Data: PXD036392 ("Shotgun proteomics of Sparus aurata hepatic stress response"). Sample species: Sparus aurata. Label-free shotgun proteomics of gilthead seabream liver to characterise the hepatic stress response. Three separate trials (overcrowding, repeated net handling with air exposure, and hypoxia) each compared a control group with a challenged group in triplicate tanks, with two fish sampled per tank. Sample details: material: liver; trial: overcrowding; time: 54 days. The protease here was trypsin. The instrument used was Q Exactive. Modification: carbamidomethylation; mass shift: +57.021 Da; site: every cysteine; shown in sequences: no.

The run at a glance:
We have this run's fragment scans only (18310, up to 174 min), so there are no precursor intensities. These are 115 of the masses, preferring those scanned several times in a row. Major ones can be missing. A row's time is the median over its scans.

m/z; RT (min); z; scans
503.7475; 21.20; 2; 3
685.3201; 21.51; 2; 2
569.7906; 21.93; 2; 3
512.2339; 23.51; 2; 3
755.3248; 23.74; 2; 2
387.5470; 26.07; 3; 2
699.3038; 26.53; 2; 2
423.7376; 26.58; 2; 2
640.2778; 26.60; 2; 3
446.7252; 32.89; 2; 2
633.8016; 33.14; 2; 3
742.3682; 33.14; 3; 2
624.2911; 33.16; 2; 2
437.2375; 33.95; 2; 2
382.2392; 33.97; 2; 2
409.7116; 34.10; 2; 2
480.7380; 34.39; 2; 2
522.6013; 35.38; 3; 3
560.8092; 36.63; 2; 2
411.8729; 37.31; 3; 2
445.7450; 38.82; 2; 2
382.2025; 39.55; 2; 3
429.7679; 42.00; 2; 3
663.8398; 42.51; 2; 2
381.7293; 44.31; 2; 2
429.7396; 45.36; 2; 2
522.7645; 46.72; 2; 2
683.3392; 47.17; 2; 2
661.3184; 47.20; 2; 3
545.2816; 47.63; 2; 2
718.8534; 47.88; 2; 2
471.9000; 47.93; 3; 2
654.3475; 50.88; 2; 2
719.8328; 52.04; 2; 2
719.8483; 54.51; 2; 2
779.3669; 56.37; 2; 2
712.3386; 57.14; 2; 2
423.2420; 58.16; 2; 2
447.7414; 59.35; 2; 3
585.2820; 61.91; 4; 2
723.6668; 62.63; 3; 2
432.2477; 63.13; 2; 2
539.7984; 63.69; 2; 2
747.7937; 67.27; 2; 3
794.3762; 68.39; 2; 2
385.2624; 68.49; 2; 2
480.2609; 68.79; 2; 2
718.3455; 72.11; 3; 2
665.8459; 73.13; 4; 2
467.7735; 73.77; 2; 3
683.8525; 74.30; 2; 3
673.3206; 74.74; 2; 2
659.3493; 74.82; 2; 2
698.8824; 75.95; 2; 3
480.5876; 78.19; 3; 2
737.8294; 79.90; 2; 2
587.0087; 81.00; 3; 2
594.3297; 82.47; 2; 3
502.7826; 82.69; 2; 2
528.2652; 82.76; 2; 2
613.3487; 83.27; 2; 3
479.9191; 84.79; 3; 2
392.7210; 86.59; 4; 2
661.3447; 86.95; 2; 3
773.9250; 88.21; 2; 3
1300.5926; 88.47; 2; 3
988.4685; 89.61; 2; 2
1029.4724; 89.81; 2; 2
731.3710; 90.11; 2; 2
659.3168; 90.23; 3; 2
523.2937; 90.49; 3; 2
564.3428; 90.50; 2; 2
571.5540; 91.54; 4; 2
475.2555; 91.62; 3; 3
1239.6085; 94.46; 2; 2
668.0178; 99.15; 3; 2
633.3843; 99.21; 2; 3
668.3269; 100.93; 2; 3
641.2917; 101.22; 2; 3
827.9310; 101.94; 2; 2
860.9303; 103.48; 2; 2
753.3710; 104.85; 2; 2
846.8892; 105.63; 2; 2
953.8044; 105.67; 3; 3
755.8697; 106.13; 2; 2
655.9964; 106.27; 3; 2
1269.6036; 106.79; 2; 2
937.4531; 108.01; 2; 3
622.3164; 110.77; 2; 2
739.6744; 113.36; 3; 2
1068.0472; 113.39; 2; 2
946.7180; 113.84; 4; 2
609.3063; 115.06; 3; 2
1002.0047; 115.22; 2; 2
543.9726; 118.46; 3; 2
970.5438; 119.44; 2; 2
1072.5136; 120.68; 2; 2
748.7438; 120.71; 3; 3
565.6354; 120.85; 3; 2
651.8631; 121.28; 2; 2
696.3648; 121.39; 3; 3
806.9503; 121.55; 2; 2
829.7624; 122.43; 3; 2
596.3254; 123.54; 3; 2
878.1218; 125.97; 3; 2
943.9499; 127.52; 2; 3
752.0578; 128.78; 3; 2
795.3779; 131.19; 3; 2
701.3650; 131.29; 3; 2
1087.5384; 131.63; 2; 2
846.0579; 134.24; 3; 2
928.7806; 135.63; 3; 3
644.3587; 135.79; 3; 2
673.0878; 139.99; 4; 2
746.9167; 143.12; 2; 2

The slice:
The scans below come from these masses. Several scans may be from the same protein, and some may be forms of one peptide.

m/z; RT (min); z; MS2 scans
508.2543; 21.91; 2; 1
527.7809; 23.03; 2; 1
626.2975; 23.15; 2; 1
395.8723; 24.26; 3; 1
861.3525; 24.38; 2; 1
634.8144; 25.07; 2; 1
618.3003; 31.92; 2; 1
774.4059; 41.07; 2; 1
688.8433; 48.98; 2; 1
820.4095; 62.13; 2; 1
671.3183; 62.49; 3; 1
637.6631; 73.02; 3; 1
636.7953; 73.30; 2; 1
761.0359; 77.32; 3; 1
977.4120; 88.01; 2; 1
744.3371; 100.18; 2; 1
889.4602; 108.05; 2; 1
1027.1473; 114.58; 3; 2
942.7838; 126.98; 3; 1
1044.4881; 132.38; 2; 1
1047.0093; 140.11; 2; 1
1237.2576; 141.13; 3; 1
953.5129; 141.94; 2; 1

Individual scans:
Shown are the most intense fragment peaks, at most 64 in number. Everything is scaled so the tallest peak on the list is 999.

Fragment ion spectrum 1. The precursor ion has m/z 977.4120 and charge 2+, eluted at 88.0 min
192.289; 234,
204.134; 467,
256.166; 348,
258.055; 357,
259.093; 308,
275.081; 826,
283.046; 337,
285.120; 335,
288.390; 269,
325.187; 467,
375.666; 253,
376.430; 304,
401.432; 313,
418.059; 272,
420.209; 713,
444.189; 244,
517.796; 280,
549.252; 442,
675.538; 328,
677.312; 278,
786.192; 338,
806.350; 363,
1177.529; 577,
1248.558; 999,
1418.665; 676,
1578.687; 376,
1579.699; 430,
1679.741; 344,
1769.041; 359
Best match: NCTCGLAEELEQESEGK
How sure: 99%
Alternative assignments: none
Protein: Anamorsin (CIAPIN1, A0A671WKT7)
Fragment assignments: [(204.134, "y2"), (420.209, "y4"), (549.252, "y5"), (677.312, "y6"), (806.350, "y7"), (1177.529, "y10"), (1248.558, "y11"), (1418.665, "y13"), (1578.687, "y14"), (1679.741, "y15"), (275.081, "b2"), (258.055, "b2-NH3"), (259.093, "internal EE"), (1579.699, "y14 isotope")]

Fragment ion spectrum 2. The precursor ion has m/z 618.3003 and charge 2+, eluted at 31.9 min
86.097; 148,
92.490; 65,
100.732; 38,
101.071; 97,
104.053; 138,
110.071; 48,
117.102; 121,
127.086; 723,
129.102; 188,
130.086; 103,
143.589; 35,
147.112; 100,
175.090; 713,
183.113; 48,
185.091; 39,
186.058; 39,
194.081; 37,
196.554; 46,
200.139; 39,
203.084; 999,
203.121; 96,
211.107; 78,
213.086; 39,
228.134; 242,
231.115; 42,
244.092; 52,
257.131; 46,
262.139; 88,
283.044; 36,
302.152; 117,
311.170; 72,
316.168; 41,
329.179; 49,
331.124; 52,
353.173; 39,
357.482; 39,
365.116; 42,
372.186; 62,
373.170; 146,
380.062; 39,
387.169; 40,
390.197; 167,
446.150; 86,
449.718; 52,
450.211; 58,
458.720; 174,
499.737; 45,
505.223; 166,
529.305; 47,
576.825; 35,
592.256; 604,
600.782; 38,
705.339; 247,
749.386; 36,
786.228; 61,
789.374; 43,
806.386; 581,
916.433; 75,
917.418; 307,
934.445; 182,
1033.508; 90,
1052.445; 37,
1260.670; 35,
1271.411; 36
Best match: AMVQTISDQDK
How sure: 99%
Alternative assignments: none
Protein: Tetraspanin (CD81, A0A671U7Q3)
Fragment assignments: [(147.112, "y1"), (262.139, "y2"), (390.197, "y3"), (505.223, "y4"), (592.256, "y5"), (705.339, "y6"), (353.173, "y6++"), (806.386, "y7"), (934.445, "y8"), (1033.508, "y9"), (203.084, "b2"), (302.152, "b3"), (129.102, "y1-H2O"), (130.086, "y1-NH3"), (372.186, "y3-H2O"), (373.170, "y3-NH3"), (916.433, "y8-H2O"), (917.418, "y8-NH3"), (458.720, "y8-H2O++"), (175.090, "a2"), (200.139, "internal VQ-CO"), (203.121, "internal MV-CO"), (228.134, "internal VQ"), (231.115, "internal MV"), (244.092, "internal DQ"), (311.170, "internal VQT-H2O"), (329.179, "internal VQT"), (331.124, "internal SDQ"), (446.150, "internal SDQD"), (86.097, "imm. L/I"), (101.071, "imm. Q"), (104.053, "imm. M")]

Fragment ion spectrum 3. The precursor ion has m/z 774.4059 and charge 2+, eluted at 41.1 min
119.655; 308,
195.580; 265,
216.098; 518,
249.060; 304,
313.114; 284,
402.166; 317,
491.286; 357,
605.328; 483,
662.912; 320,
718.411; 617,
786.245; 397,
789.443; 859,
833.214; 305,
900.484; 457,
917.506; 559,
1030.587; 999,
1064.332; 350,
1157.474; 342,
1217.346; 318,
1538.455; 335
Best match: SSQSQLQAINTAATK
How sure: 90%
Alternative assignments: none
Protein: C-type lectin domain family 4 member M-like (LOC115586352, A0A671YQ07)
Fragment assignments: [(491.286, "y5"), (605.328, "y6"), (718.411, "y7"), (789.443, "y8"), (917.506, "y9"), (1030.587, "y10"), (900.484, "y9-NH3"), (216.098, "internal SQ")]

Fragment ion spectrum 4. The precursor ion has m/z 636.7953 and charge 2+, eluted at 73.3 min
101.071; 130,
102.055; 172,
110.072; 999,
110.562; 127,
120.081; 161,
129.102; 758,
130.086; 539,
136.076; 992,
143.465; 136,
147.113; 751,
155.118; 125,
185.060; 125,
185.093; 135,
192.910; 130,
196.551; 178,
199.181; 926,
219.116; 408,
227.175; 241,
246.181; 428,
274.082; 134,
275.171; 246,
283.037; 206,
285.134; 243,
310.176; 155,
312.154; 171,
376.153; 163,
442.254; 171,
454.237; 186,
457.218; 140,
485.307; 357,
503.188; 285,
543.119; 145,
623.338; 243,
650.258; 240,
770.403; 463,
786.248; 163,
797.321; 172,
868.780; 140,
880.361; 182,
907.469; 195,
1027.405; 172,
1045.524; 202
Best match: DSYHFFTEVK
How sure: 90%
Alternative assignments: none
Protein: 2-aminomuconic semialdehyde dehydrogenase (ALDH8A1, A0A671W9X5)
Fragment assignments: [(147.113, "y1"), (246.181, "y2"), (623.338, "y5"), (770.403, "y6"), (907.469, "y7"), (454.237, "y7++"), (503.188, "b4"), (650.258, "b5"), (797.321, "b6"), (1027.405, "b8"), (129.102, "y1-H2O"), (130.086, "y1-NH3"), (880.361, "b7-H2O"), (285.134, "internal HF"), (102.055, "imm. E"), (110.072, "imm. H"), (120.081, "imm. F"), (136.076, "imm. Y")]

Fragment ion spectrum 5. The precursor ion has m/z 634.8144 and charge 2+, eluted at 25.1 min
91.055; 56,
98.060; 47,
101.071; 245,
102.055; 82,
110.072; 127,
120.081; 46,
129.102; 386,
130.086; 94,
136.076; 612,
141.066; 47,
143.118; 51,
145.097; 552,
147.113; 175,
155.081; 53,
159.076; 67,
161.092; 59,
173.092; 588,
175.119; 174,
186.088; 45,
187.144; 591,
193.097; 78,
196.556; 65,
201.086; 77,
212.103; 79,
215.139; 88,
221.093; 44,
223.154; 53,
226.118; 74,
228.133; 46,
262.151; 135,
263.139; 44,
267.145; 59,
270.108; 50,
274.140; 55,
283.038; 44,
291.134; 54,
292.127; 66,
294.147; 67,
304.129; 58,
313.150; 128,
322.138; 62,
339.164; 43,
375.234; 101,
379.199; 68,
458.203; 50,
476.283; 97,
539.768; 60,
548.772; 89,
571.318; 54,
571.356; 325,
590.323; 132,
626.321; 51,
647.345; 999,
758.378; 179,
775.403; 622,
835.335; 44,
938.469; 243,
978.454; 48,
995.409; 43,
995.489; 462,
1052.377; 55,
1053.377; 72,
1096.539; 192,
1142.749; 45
Best match: TATGYQGNTLSR
How sure: 99%
Alternative assignments: none
Protein: Anamorsin (CIAPIN1, A0A671WKT7)
Fragment assignments: [(175.119, "y1"), (262.151, "y2"), (375.234, "y3"), (476.283, "y4"), (590.323, "y5"), (647.345, "y6"), (775.403, "y7"), (938.469, "y8"), (995.489, "y9"), (1096.539, "y10"), (548.772, "y10++"), (173.092, "b2"), (274.140, "b3"), (758.378, "y7-NH3"), (379.199, "y7-H2O++"), (978.454, "y9-NH3"), (539.768, "y10-H2O++"), (155.081, "b2-H2O"), (313.150, "b4-H2O"), (145.097, "a2"), (141.066, "internal TG-H2O"), (159.076, "internal TG"), (186.088, "internal QG"), (187.144, "internal TL-CO"), (193.097, "internal GY-CO"), (215.139, "internal TL"), (221.093, "internal GY"), (292.127, "internal YQ"), (304.129, "internal TGY-H2O"), (322.138, "internal TGY"), (101.071, "imm. Q"), (136.076, "imm. Y")]

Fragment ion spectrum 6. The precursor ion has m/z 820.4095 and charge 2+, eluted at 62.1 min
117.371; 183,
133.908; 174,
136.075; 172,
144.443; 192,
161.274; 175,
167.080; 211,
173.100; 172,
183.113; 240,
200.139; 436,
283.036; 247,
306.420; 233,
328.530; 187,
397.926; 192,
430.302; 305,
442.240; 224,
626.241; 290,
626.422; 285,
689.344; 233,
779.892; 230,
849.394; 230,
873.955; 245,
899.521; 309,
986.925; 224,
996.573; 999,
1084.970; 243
Best match: QVEDGDPGSEPVAVLK
How sure: 90%
Alternative assignments: none
Protein: Peptidoglycan recognition protein 6 (PGLYRP2, A0A671Y513)
Fragment assignments: [(430.302, "y4"), (626.422, "y6"), (899.521, "y9"), (996.573, "y10"), (626.241, "b6-H2O"), (200.139, "a2")]

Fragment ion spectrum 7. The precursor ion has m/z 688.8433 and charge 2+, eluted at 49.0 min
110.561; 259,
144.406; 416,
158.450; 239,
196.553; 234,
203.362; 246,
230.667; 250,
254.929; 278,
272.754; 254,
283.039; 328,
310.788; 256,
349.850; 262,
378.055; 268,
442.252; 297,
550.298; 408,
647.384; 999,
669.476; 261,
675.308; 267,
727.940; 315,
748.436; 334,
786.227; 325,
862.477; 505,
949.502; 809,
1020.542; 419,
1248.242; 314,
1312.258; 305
Best match: GDSPASNTPVYIR
How sure: 90%
Alternative assignments: none
Protein: Fibronectin (FN1, A0A671XPU4)
Fragment assignments: [(647.384, "y5"), (748.436, "y6"), (862.477, "y7"), (949.502, "y8"), (1020.542, "y9"), (550.298, "y10-H2O++")]

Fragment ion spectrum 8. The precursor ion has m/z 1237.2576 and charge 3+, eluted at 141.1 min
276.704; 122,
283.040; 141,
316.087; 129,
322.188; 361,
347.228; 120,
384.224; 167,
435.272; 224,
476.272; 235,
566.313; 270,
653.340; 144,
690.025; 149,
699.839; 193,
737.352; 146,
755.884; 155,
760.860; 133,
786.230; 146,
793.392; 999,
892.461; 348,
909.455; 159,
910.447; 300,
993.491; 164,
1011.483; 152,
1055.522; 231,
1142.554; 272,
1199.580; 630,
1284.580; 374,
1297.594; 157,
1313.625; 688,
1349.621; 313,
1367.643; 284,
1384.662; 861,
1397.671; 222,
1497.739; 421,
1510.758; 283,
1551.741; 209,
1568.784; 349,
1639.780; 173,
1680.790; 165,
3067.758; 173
Best match: AHILMSQETSEGLLEDMGAQALANGSYVSTEEISK
How sure: 99%
Alternative assignments: none
Protein: Ubiquinol-cytochrome c reductase core protein 2b (UQCRC2, A0A671TVW8)
Fragment assignments: [(347.228, "y3"), (476.272, "y4"), (793.392, "y7"), (892.461, "y8"), (1055.522, "y9"), (1142.554, "y10"), (1199.580, "y11"), (1313.625, "y12"), (1384.662, "y13"), (1497.739, "y14"), (1568.784, "y15"), (322.188, "b3"), (435.272, "b4"), (566.313, "b5"), (653.340, "b6"), (910.447, "b8"), (1011.483, "b9"), (1284.580, "b12"), (1397.671, "b13"), (1510.758, "b14"), (755.884, "b14++"), (1639.780, "b15"), (1367.643, "y13-NH3"), (1551.741, "y15-NH3"), (993.491, "b9-H2O"), (384.224, "internal AQAL")]

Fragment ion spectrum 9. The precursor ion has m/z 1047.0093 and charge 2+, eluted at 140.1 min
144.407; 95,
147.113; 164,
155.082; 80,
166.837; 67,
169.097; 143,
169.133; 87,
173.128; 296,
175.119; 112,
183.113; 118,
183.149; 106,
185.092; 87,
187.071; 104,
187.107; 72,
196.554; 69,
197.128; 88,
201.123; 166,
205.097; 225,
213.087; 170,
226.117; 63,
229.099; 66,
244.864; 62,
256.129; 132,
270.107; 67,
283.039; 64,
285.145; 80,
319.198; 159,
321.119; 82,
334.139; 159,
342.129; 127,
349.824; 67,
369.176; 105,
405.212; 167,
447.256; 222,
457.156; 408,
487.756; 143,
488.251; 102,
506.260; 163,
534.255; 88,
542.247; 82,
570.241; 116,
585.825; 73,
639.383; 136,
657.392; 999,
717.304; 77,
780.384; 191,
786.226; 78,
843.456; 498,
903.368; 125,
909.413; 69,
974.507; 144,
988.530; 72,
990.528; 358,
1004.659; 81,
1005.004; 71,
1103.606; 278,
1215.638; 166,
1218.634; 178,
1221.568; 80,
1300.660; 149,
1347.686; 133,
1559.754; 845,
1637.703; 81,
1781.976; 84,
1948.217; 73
Best match: SLFGEPDEDLFGEPLGATAK
How sure: 99%
Alternative assignments: none
Protein: Sorting nexin-1 (SNX1, A0A671VPE9)
Fragment assignments: [(147.113, "y1"), (319.198, "y3"), (447.256, "y5"), (657.392, "y7"), (843.456, "y9"), (990.528, "y10"), (1103.606, "y11"), (1218.634, "y12"), (1347.686, "y13"), (1559.754, "y15"), (780.384, "y15++"), (201.123, "b2"), (405.212, "b4"), (534.255, "b5"), (639.383, "y7-H2O"), (183.113, "b2-H2O"), (173.128, "a2"), (506.260, "a5"), (185.092, "internal PD-CO"), (187.071, "internal GE"), (205.097, "internal FG"), (213.087, "internal PD"), (334.139, "internal FGE"), (342.129, "internal EPD"), (457.156, "internal PDED"), (570.241, "internal PDEDL"), (717.304, "internal PDEDLF")]

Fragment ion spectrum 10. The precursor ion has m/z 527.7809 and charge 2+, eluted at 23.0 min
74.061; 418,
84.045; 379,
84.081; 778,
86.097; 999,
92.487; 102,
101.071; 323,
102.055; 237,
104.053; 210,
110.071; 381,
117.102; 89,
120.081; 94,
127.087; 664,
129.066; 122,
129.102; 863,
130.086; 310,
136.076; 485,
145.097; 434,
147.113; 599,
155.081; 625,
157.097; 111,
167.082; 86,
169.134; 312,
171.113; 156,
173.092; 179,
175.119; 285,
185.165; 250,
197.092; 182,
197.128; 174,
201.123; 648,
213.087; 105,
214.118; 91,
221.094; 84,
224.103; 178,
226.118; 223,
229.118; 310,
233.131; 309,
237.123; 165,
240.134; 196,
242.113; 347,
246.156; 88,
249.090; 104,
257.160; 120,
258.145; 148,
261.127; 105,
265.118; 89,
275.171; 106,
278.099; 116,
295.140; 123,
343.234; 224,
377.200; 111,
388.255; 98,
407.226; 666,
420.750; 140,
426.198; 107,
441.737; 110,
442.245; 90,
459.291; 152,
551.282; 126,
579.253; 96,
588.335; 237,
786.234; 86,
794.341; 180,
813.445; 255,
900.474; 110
Best match: GPSPQEAIQK
How sure: 99%
Alternative assignments: none
Protein: Charged multivesicular body protein 4Bb (LOC115585719, A0A671VWL8)
Fragment assignments: [(147.113, "y1"), (275.171, "y2"), (388.255, "y3"), (459.291, "y4"), (588.335, "y5"), (813.445, "y7"), (407.226, "y7++"), (900.474, "y8"), (155.081, "b2"), (242.113, "b3"), (129.102, "y1-H2O"), (130.086, "y1-NH3"), (257.160, "y2-H2O"), (258.145, "y2-NH3"), (441.737, "y8-H2O++"), (224.103, "b3-H2O"), (127.087, "a2"), (214.118, "a3"), (426.198, "internal PQEA"), (84.045, "imm. E-H2O"), (84.081, "imm. K-NH3"), (86.097, "imm. L/I"), (101.071, "imm. Q"), (102.055, "imm. E")]

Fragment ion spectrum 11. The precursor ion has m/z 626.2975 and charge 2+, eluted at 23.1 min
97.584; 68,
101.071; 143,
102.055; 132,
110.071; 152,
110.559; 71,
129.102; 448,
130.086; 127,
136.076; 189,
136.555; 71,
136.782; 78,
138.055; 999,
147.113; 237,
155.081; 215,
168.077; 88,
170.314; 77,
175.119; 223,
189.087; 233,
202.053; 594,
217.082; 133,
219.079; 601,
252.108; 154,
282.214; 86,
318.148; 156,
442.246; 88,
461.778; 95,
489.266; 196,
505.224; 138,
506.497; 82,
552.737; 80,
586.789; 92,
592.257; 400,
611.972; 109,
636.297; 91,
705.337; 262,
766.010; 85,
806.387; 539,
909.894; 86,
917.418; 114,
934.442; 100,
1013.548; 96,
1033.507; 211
Compared with scan 2, the neutral mass is about 15.99 Da heavier. Shared peaks include scan 2's y1, y4, y5, y6, y7, y8 and y9. Moved by the same mass: scan 2's b2 to 219.079, b3 to 318.148.
Best match: AM[Oxidation]VQTISDQDK
How sure: 99%
Alternative assignments: none
Protein: Tetraspanin (CD81, A0A671U7Q3)
Fragment assignments: [(147.113, "y1"), (505.224, "y4"), (592.257, "y5"), (705.337, "y6"), (806.387, "y7"), (934.442, "y8"), (1033.507, "y9"), (219.079, "b2"), (318.148, "b3"), (129.102, "y1-H2O"), (130.086, "y1-NH3"), (917.418, "y8-NH3"), (155.081, "b2-CH4SO"), (101.071, "imm. Q")]

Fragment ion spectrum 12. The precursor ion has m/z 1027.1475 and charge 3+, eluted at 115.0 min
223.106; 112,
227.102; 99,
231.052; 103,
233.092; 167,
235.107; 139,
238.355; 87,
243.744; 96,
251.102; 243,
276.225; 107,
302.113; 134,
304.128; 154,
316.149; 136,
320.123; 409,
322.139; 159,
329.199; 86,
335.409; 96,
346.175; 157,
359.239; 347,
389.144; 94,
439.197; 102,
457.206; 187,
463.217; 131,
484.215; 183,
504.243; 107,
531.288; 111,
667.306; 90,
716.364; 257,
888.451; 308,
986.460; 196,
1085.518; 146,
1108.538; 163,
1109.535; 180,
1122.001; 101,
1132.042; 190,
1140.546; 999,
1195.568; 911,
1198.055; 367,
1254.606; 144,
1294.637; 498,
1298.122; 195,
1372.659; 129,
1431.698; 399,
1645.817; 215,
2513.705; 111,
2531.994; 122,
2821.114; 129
Best match: YSSFSIDPESTGYTLHVSGYTAGGAGDALR
How sure: 90%
Alternative assignments: none
Protein: Microfibril associated protein 4 (MFAP4, A0A671X0M4)
Fragment assignments: [(359.239, "y3"), (531.288, "y5"), (716.364, "y8"), (888.451, "y10"), (1108.538, "y12"), (1195.568, "y13"), (1294.637, "y14"), (1431.698, "y15"), (1645.817, "y17"), (1140.546, "y23++"), (1198.055, "y24++"), (1254.606, "y25++"), (1298.122, "y26++"), (251.102, "b2"), (986.460, "b18++"), (1132.042, "y23-NH3++"), (233.092, "b2-H2O"), (320.123, "b3-H2O"), (667.306, "b6-H2O"), (223.106, "a2"), (227.102, "internal PE"), (235.107, "internal SF"), (304.128, "internal SSF-H2O"), (316.149, "internal SID"), (322.139, "internal SSF"), (463.217, "internal FSID"), (1109.535, "y12 isotope")]

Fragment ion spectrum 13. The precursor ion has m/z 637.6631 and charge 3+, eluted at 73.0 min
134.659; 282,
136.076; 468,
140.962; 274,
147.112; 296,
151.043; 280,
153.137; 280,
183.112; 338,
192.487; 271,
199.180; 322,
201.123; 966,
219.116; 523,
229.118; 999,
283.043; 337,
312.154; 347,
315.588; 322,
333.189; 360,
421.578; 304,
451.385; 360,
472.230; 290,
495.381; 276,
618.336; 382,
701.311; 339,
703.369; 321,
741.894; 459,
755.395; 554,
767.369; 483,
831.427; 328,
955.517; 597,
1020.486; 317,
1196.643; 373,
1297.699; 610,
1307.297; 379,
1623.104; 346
Best match: VESNPSTGALTVHWVASR
How sure: 90%
Alternative assignments: none
Protein: Fibronectin (FN1, A0A671XPU4)
Fragment assignments: [(333.189, "y3"), (618.336, "y5"), (755.395, "y6"), (955.517, "y8"), (1196.643, "y11"), (1297.699, "y12"), (229.118, "b2"), (201.123, "a2")]

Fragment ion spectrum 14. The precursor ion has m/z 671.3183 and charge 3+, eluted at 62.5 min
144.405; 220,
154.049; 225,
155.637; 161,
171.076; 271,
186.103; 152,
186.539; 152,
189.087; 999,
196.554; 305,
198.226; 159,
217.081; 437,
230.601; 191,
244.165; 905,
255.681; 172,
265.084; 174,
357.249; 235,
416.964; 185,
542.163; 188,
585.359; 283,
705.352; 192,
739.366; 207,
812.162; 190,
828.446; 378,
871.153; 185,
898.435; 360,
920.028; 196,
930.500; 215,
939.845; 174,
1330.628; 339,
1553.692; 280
Best match: SEGGTIHCGEGVDQLDLPK
How sure: 90%
Alternative assignments: none
Protein: 2-aminomuconic semialdehyde dehydrogenase (ALDH8A1, A0A671W9X5)
Fragment assignments: [(244.165, "y2"), (357.249, "y3"), (585.359, "y5"), (828.446, "y7"), (1330.628, "y12"), (898.435, "y17++"), (217.081, "b2"), (189.087, "a2")]

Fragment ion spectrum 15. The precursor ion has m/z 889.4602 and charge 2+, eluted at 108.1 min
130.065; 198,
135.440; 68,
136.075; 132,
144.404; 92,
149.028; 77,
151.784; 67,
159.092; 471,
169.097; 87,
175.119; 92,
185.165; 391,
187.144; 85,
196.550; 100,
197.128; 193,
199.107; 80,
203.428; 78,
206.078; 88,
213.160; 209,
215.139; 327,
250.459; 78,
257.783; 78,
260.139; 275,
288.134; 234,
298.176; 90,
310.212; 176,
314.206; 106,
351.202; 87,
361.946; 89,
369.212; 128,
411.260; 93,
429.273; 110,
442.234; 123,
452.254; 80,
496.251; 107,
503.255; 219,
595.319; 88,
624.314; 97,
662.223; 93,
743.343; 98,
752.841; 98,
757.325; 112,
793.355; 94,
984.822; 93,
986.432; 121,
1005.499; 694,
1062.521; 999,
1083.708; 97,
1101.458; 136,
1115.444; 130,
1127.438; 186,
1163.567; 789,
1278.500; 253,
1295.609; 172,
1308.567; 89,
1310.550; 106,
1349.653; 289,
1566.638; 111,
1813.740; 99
Best match: ITITWTGPPSEVTGYR
How sure: 99%
Alternative assignments: none
Protein: Fibronectin (FN1, A0A671XPU4)
Fragment assignments: [(175.119, "y1"), (496.251, "y4"), (595.319, "y5"), (1005.499, "y9"), (503.255, "y9++"), (1062.521, "y10"), (1163.567, "y11"), (1349.653, "y12"), (215.139, "b2"), (429.273, "b4"), (197.128, "b2-H2O"), (310.212, "b3-H2O"), (411.260, "b4-H2O"), (187.144, "a2"), (260.139, "internal TW-CO"), (288.134, "internal TW"), (136.075, "imm. Y"), (159.092, "imm. W")]

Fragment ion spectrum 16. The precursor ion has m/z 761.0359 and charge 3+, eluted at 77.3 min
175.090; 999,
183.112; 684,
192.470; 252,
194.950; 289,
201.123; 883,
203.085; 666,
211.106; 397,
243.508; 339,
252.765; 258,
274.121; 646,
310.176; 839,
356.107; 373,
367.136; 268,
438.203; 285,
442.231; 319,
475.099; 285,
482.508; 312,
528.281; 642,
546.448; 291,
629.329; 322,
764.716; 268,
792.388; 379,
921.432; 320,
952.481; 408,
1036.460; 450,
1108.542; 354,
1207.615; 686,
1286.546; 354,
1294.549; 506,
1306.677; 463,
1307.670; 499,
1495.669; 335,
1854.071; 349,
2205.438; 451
Best match: AMAANSEQTAVVENLHYAAYK
How sure: 90%
Alternative assignments: none
Protein: Ubiquinol-cytochrome c reductase core protein 2b (UQCRC2, A0A671TVW8)
Fragment assignments: [(310.176, "y2"), (1108.542, "y9"), (1207.615, "y10"), (1306.677, "y11"), (203.085, "b2"), (274.121, "b3"), (175.090, "a2"), (442.231, "internal VVEN"), (1307.670, "y11 isotope")]
Likely also present: EVEEDEYTAFYK, 2+, precursor 761.83. Ions: y4 528.281, y5 629.329, y6 792.388, y7 921.432, y8 1036.460, y10 1294.549

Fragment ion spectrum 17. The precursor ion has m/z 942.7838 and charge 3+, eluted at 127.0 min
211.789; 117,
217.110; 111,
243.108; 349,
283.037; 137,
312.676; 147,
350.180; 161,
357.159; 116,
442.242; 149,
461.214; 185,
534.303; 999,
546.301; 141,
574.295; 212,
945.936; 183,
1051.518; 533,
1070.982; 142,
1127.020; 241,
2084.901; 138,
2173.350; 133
Best match: FANQILSYGSELEADHPGFTDPVYR
How sure: 60%
Alternative assignments: none
Protein: Phenylalanine-4-hydroxylase (PAH, A0A671WTF0), if the peptide is right
Fragment assignments: [(534.303, "y4"), (1051.518, "y9"), (1127.020, "y20++"), (461.214, "b4"), (574.295, "b5"), (546.301, "a5"), (243.108, "internal NQ")]

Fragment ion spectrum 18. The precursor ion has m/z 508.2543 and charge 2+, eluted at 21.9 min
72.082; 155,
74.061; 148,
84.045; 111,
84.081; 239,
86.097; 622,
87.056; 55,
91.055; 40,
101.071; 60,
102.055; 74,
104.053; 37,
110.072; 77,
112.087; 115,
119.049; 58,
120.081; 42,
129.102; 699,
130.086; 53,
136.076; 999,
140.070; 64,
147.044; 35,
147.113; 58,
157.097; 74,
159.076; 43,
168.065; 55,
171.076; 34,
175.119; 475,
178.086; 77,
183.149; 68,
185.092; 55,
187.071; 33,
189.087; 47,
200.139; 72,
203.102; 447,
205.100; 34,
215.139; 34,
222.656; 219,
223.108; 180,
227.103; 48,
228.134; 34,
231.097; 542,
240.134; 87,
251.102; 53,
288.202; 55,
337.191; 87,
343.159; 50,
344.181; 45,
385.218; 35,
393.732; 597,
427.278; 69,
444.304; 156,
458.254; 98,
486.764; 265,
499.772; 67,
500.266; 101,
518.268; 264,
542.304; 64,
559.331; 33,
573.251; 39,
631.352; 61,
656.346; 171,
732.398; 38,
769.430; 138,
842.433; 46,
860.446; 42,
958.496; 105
Best match: no confident match

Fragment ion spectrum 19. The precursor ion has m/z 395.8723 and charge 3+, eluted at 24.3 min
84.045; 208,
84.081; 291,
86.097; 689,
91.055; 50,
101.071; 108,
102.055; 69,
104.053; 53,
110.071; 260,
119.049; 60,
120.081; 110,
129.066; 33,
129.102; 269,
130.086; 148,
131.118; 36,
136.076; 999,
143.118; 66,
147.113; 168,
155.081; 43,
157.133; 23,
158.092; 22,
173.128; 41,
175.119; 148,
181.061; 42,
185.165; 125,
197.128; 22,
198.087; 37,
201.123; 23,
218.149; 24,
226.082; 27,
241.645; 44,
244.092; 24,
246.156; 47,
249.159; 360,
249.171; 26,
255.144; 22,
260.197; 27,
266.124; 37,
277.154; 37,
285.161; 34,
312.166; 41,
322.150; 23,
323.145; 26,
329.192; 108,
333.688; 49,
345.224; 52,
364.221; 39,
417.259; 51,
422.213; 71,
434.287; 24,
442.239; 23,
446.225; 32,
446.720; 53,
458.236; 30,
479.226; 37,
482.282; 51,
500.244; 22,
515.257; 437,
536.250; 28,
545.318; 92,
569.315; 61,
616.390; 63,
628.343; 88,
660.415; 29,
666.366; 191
Best match: YLQDPSHVAR
How sure: 99%
Alternative assignments: none
Protein: Sphingosine-1-phosphate phosphatase 1 (SGPP1, A0A671USX3)
Fragment assignments: [(175.119, "y1"), (246.156, "y2"), (345.224, "y3"), (482.282, "y4"), (241.645, "y4++"), (569.315, "y5"), (285.161, "y5++"), (666.366, "y6"), (333.688, "y6++"), (277.154, "b2"), (158.092, "y1-NH3"), (446.225, "y8-H2O++"), (446.720, "y8-NH3++"), (249.159, "a2"), (244.092, "internal QD"), (322.150, "internal PSH"), (84.045, "imm. Q-NH3"), (86.097, "imm. L/I"), (101.071, "imm. Q"), (110.071, "imm. H"), (136.076, "imm. Y")]

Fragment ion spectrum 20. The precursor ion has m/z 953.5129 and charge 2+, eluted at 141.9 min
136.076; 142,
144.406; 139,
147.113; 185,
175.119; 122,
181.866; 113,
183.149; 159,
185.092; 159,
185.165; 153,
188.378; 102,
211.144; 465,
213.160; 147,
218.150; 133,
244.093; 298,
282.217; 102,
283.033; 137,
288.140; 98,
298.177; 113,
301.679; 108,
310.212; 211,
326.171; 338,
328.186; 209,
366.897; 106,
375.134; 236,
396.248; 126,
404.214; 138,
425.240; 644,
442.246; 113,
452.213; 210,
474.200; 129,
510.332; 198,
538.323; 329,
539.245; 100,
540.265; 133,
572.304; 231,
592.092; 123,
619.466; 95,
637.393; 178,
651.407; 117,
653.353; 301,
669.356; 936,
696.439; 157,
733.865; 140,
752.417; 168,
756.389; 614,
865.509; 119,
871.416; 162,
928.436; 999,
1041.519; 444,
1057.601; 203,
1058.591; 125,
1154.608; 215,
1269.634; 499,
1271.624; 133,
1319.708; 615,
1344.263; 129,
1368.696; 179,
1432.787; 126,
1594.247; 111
Best match: IVDPLVDLLGDSPPAADAK
How sure: 99%
Alternative assignments: none
Protein: Sorting nexin-1 (SNX1, A0A671VPE9)
Fragment assignments: [(147.113, "y1"), (218.150, "y2"), (404.214, "y4"), (572.304, "y6"), (669.356, "y7"), (756.389, "y8"), (871.416, "y9"), (928.436, "y10"), (1041.519, "y11"), (1154.608, "y12"), (1269.634, "y13"), (1368.696, "y14"), (213.160, "b2"), (328.186, "b3"), (425.240, "b4"), (538.323, "b5"), (637.393, "b6"), (752.417, "b7"), (865.509, "b8"), (185.165, "a2"), (510.332, "a5"), (183.149, "internal PL-CO"), (185.092, "internal SP"), (211.144, "internal PL"), (310.212, "internal PLV"), (326.171, "internal DPL"), (452.213, "internal PPAAD"), (651.407, "internal PLVDLL")]

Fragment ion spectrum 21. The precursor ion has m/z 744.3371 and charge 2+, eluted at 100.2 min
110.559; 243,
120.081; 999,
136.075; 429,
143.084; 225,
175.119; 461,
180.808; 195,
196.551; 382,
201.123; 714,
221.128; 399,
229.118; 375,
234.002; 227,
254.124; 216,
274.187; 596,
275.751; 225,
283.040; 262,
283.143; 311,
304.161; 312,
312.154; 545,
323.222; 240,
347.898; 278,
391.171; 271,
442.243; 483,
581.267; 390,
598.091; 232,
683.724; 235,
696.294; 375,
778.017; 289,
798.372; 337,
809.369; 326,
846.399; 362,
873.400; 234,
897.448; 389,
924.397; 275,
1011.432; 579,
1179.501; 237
Best match: DLTFSDIDSTSMR
How sure: 99%
Alternative assignments: none
Protein: Fibronectin (FN1, A0A671XPU4)
Fragment assignments: [(175.119, "y1"), (581.267, "y5"), (696.294, "y6"), (809.369, "y7"), (924.397, "y8"), (1011.432, "y9"), (229.118, "b2"), (312.154, "b3-H2O"), (201.123, "a2"), (120.081, "imm. F")]

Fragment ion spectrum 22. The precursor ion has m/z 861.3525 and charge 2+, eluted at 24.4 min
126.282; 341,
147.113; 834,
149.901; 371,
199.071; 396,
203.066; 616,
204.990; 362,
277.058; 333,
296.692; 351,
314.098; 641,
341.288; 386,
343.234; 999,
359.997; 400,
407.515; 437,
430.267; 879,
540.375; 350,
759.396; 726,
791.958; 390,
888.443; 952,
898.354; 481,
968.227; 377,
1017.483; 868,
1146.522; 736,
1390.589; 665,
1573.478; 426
Best match: DSEDEEEENNTSPVK
How sure: 99%
Alternative assignments: none
Protein: Nucleophosmin (fgf24, A0A671W7A3)
Fragment assignments: [(147.113, "y1"), (343.234, "y3"), (430.267, "y4"), (759.396, "y7"), (888.443, "y8"), (1017.483, "y9"), (1146.522, "y10"), (1390.589, "y12"), (203.066, "b2"), (314.098, "b3-H2O")]

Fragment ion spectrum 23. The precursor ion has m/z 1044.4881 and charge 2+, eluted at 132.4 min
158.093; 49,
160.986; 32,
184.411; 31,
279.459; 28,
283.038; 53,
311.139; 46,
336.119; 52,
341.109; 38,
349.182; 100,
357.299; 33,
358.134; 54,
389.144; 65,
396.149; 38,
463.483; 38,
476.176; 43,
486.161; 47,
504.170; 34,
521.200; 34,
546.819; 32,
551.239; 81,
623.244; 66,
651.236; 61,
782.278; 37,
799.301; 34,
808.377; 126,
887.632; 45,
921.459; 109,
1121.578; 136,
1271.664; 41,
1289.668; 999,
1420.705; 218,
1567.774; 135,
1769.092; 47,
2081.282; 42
Best match: NAN[Deamidated]GYFMPATVISGISDSSR
How sure: 85%
Alternative assignments: none
Protein: 2-aminomuconic semialdehyde dehydrogenase (ALDH8A1, A0A671W9X5)
Fragment assignments: [(349.182, "y3"), (551.239, "y5"), (808.377, "y8"), (921.459, "y9"), (1121.578, "y11"), (1289.668, "y13"), (1420.705, "y14"), (1567.774, "y15"), (358.134, "b4"), (521.200, "b5"), (799.301, "b7"), (1271.664, "y13-H2O"), (341.109, "b4-NH3"), (504.170, "b5-NH3"), (651.236, "b6-NH3"), (782.278, "b7-NH3"), (158.093, "a2"), (311.139, "internal YF"), (336.119, "internal N[Deamidated]GY")]

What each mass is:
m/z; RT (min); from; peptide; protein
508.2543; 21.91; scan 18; unknown; -
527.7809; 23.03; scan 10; GPSPQEAIQK; Charged multivesicular body protein 4Bb (A0A671VWL8)
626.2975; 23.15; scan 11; AM[Oxidation]VQTISDQDK; CD81
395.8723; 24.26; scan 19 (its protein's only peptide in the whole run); YLQDPSHVAR; SGPP1 (rests on one peptide)
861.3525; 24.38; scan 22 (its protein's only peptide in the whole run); DSEDEEEENNTSPVK; fgf24 (rests on one peptide)
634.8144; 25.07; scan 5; TATGYQGNTLSR; CIAPIN1
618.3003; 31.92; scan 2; AMVQTISDQDK; CD81
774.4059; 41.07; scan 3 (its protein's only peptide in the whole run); SSQSQLQAINTAATK; C-type lectin domain family 4 member M-like (A0A671YQ07) (rests on one peptide)
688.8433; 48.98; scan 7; GDSPASNTPVYIR; FN1
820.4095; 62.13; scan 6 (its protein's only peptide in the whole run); QVEDGDPGSEPVAVLK; PGLYRP2 (rests on one peptide)
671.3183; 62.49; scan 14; SEGGTIHCGEGVDQLDLPK; ALDH8A1
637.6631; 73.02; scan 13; VESNPSTGALTVHWVASR; FN1
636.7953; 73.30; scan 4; DSYHFFTEVK; ALDH8A1
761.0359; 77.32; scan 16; AMAANSEQTAVVENLHYAAYK; UQCRC2
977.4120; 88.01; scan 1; NCTCGLAEELEQESEGK; CIAPIN1
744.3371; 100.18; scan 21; DLTFSDIDSTSMR; FN1
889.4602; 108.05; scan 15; ITITWTGPPSEVTGYR; FN1
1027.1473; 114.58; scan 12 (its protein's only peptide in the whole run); YSSFSIDPESTGYTLHVSGYTAGGAGDALR; MFAP4 (rests on one peptide)
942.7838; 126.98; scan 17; FANQILSYGSELEADHPGFTDPVYR (uncertain); PAH, if the peptide is right
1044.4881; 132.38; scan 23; NAN[Deamidated]GYFMPATVISGISDSSR; ALDH8A1
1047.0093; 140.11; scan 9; SLFGEPDEDLFGEPLGATAK; SNX1
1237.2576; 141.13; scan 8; AHILMSQETSEGLLEDMGAQALANGSYVSTEEISK; UQCRC2
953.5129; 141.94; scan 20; IVDPLVDLLGDSPPAADAK; SNX1

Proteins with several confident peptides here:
- Scans 1 and 5: 2 peptides of Anamorsin (CIAPIN1, A0A671WKT7). These scans cover residues 143-154 and 249-265 of its 313 residues.
- Scans 4, 14 and 23: 3 peptides of 2-aminomuconic semialdehyde dehydrogenase (ALDH8A1, A0A671W9X5). These scans cover residues 348-366, 368-387 and 473-482 of its 488 residues.
- Scans 7, 13, 15 and 21: 4 peptides of Fibronectin (FN1, A0A671XPU4). These scans cover residues 900-915, 1150-1167, 1587-1599 and 1700-1712 of its 2413 residues.
- Scans 8 and 16: 2 peptides of Ubiquinol-cytochrome c reductase core protein 2b (UQCRC2, A0A671TVW8). These scans cover residues 169-189 and 386-420 of its 459 residues.
- Scans 9 and 20: 2 peptides of Sorting nexin-1 (SNX1, A0A671VPE9). These scans cover residues 230-248 and 281-300 of its 811 residues.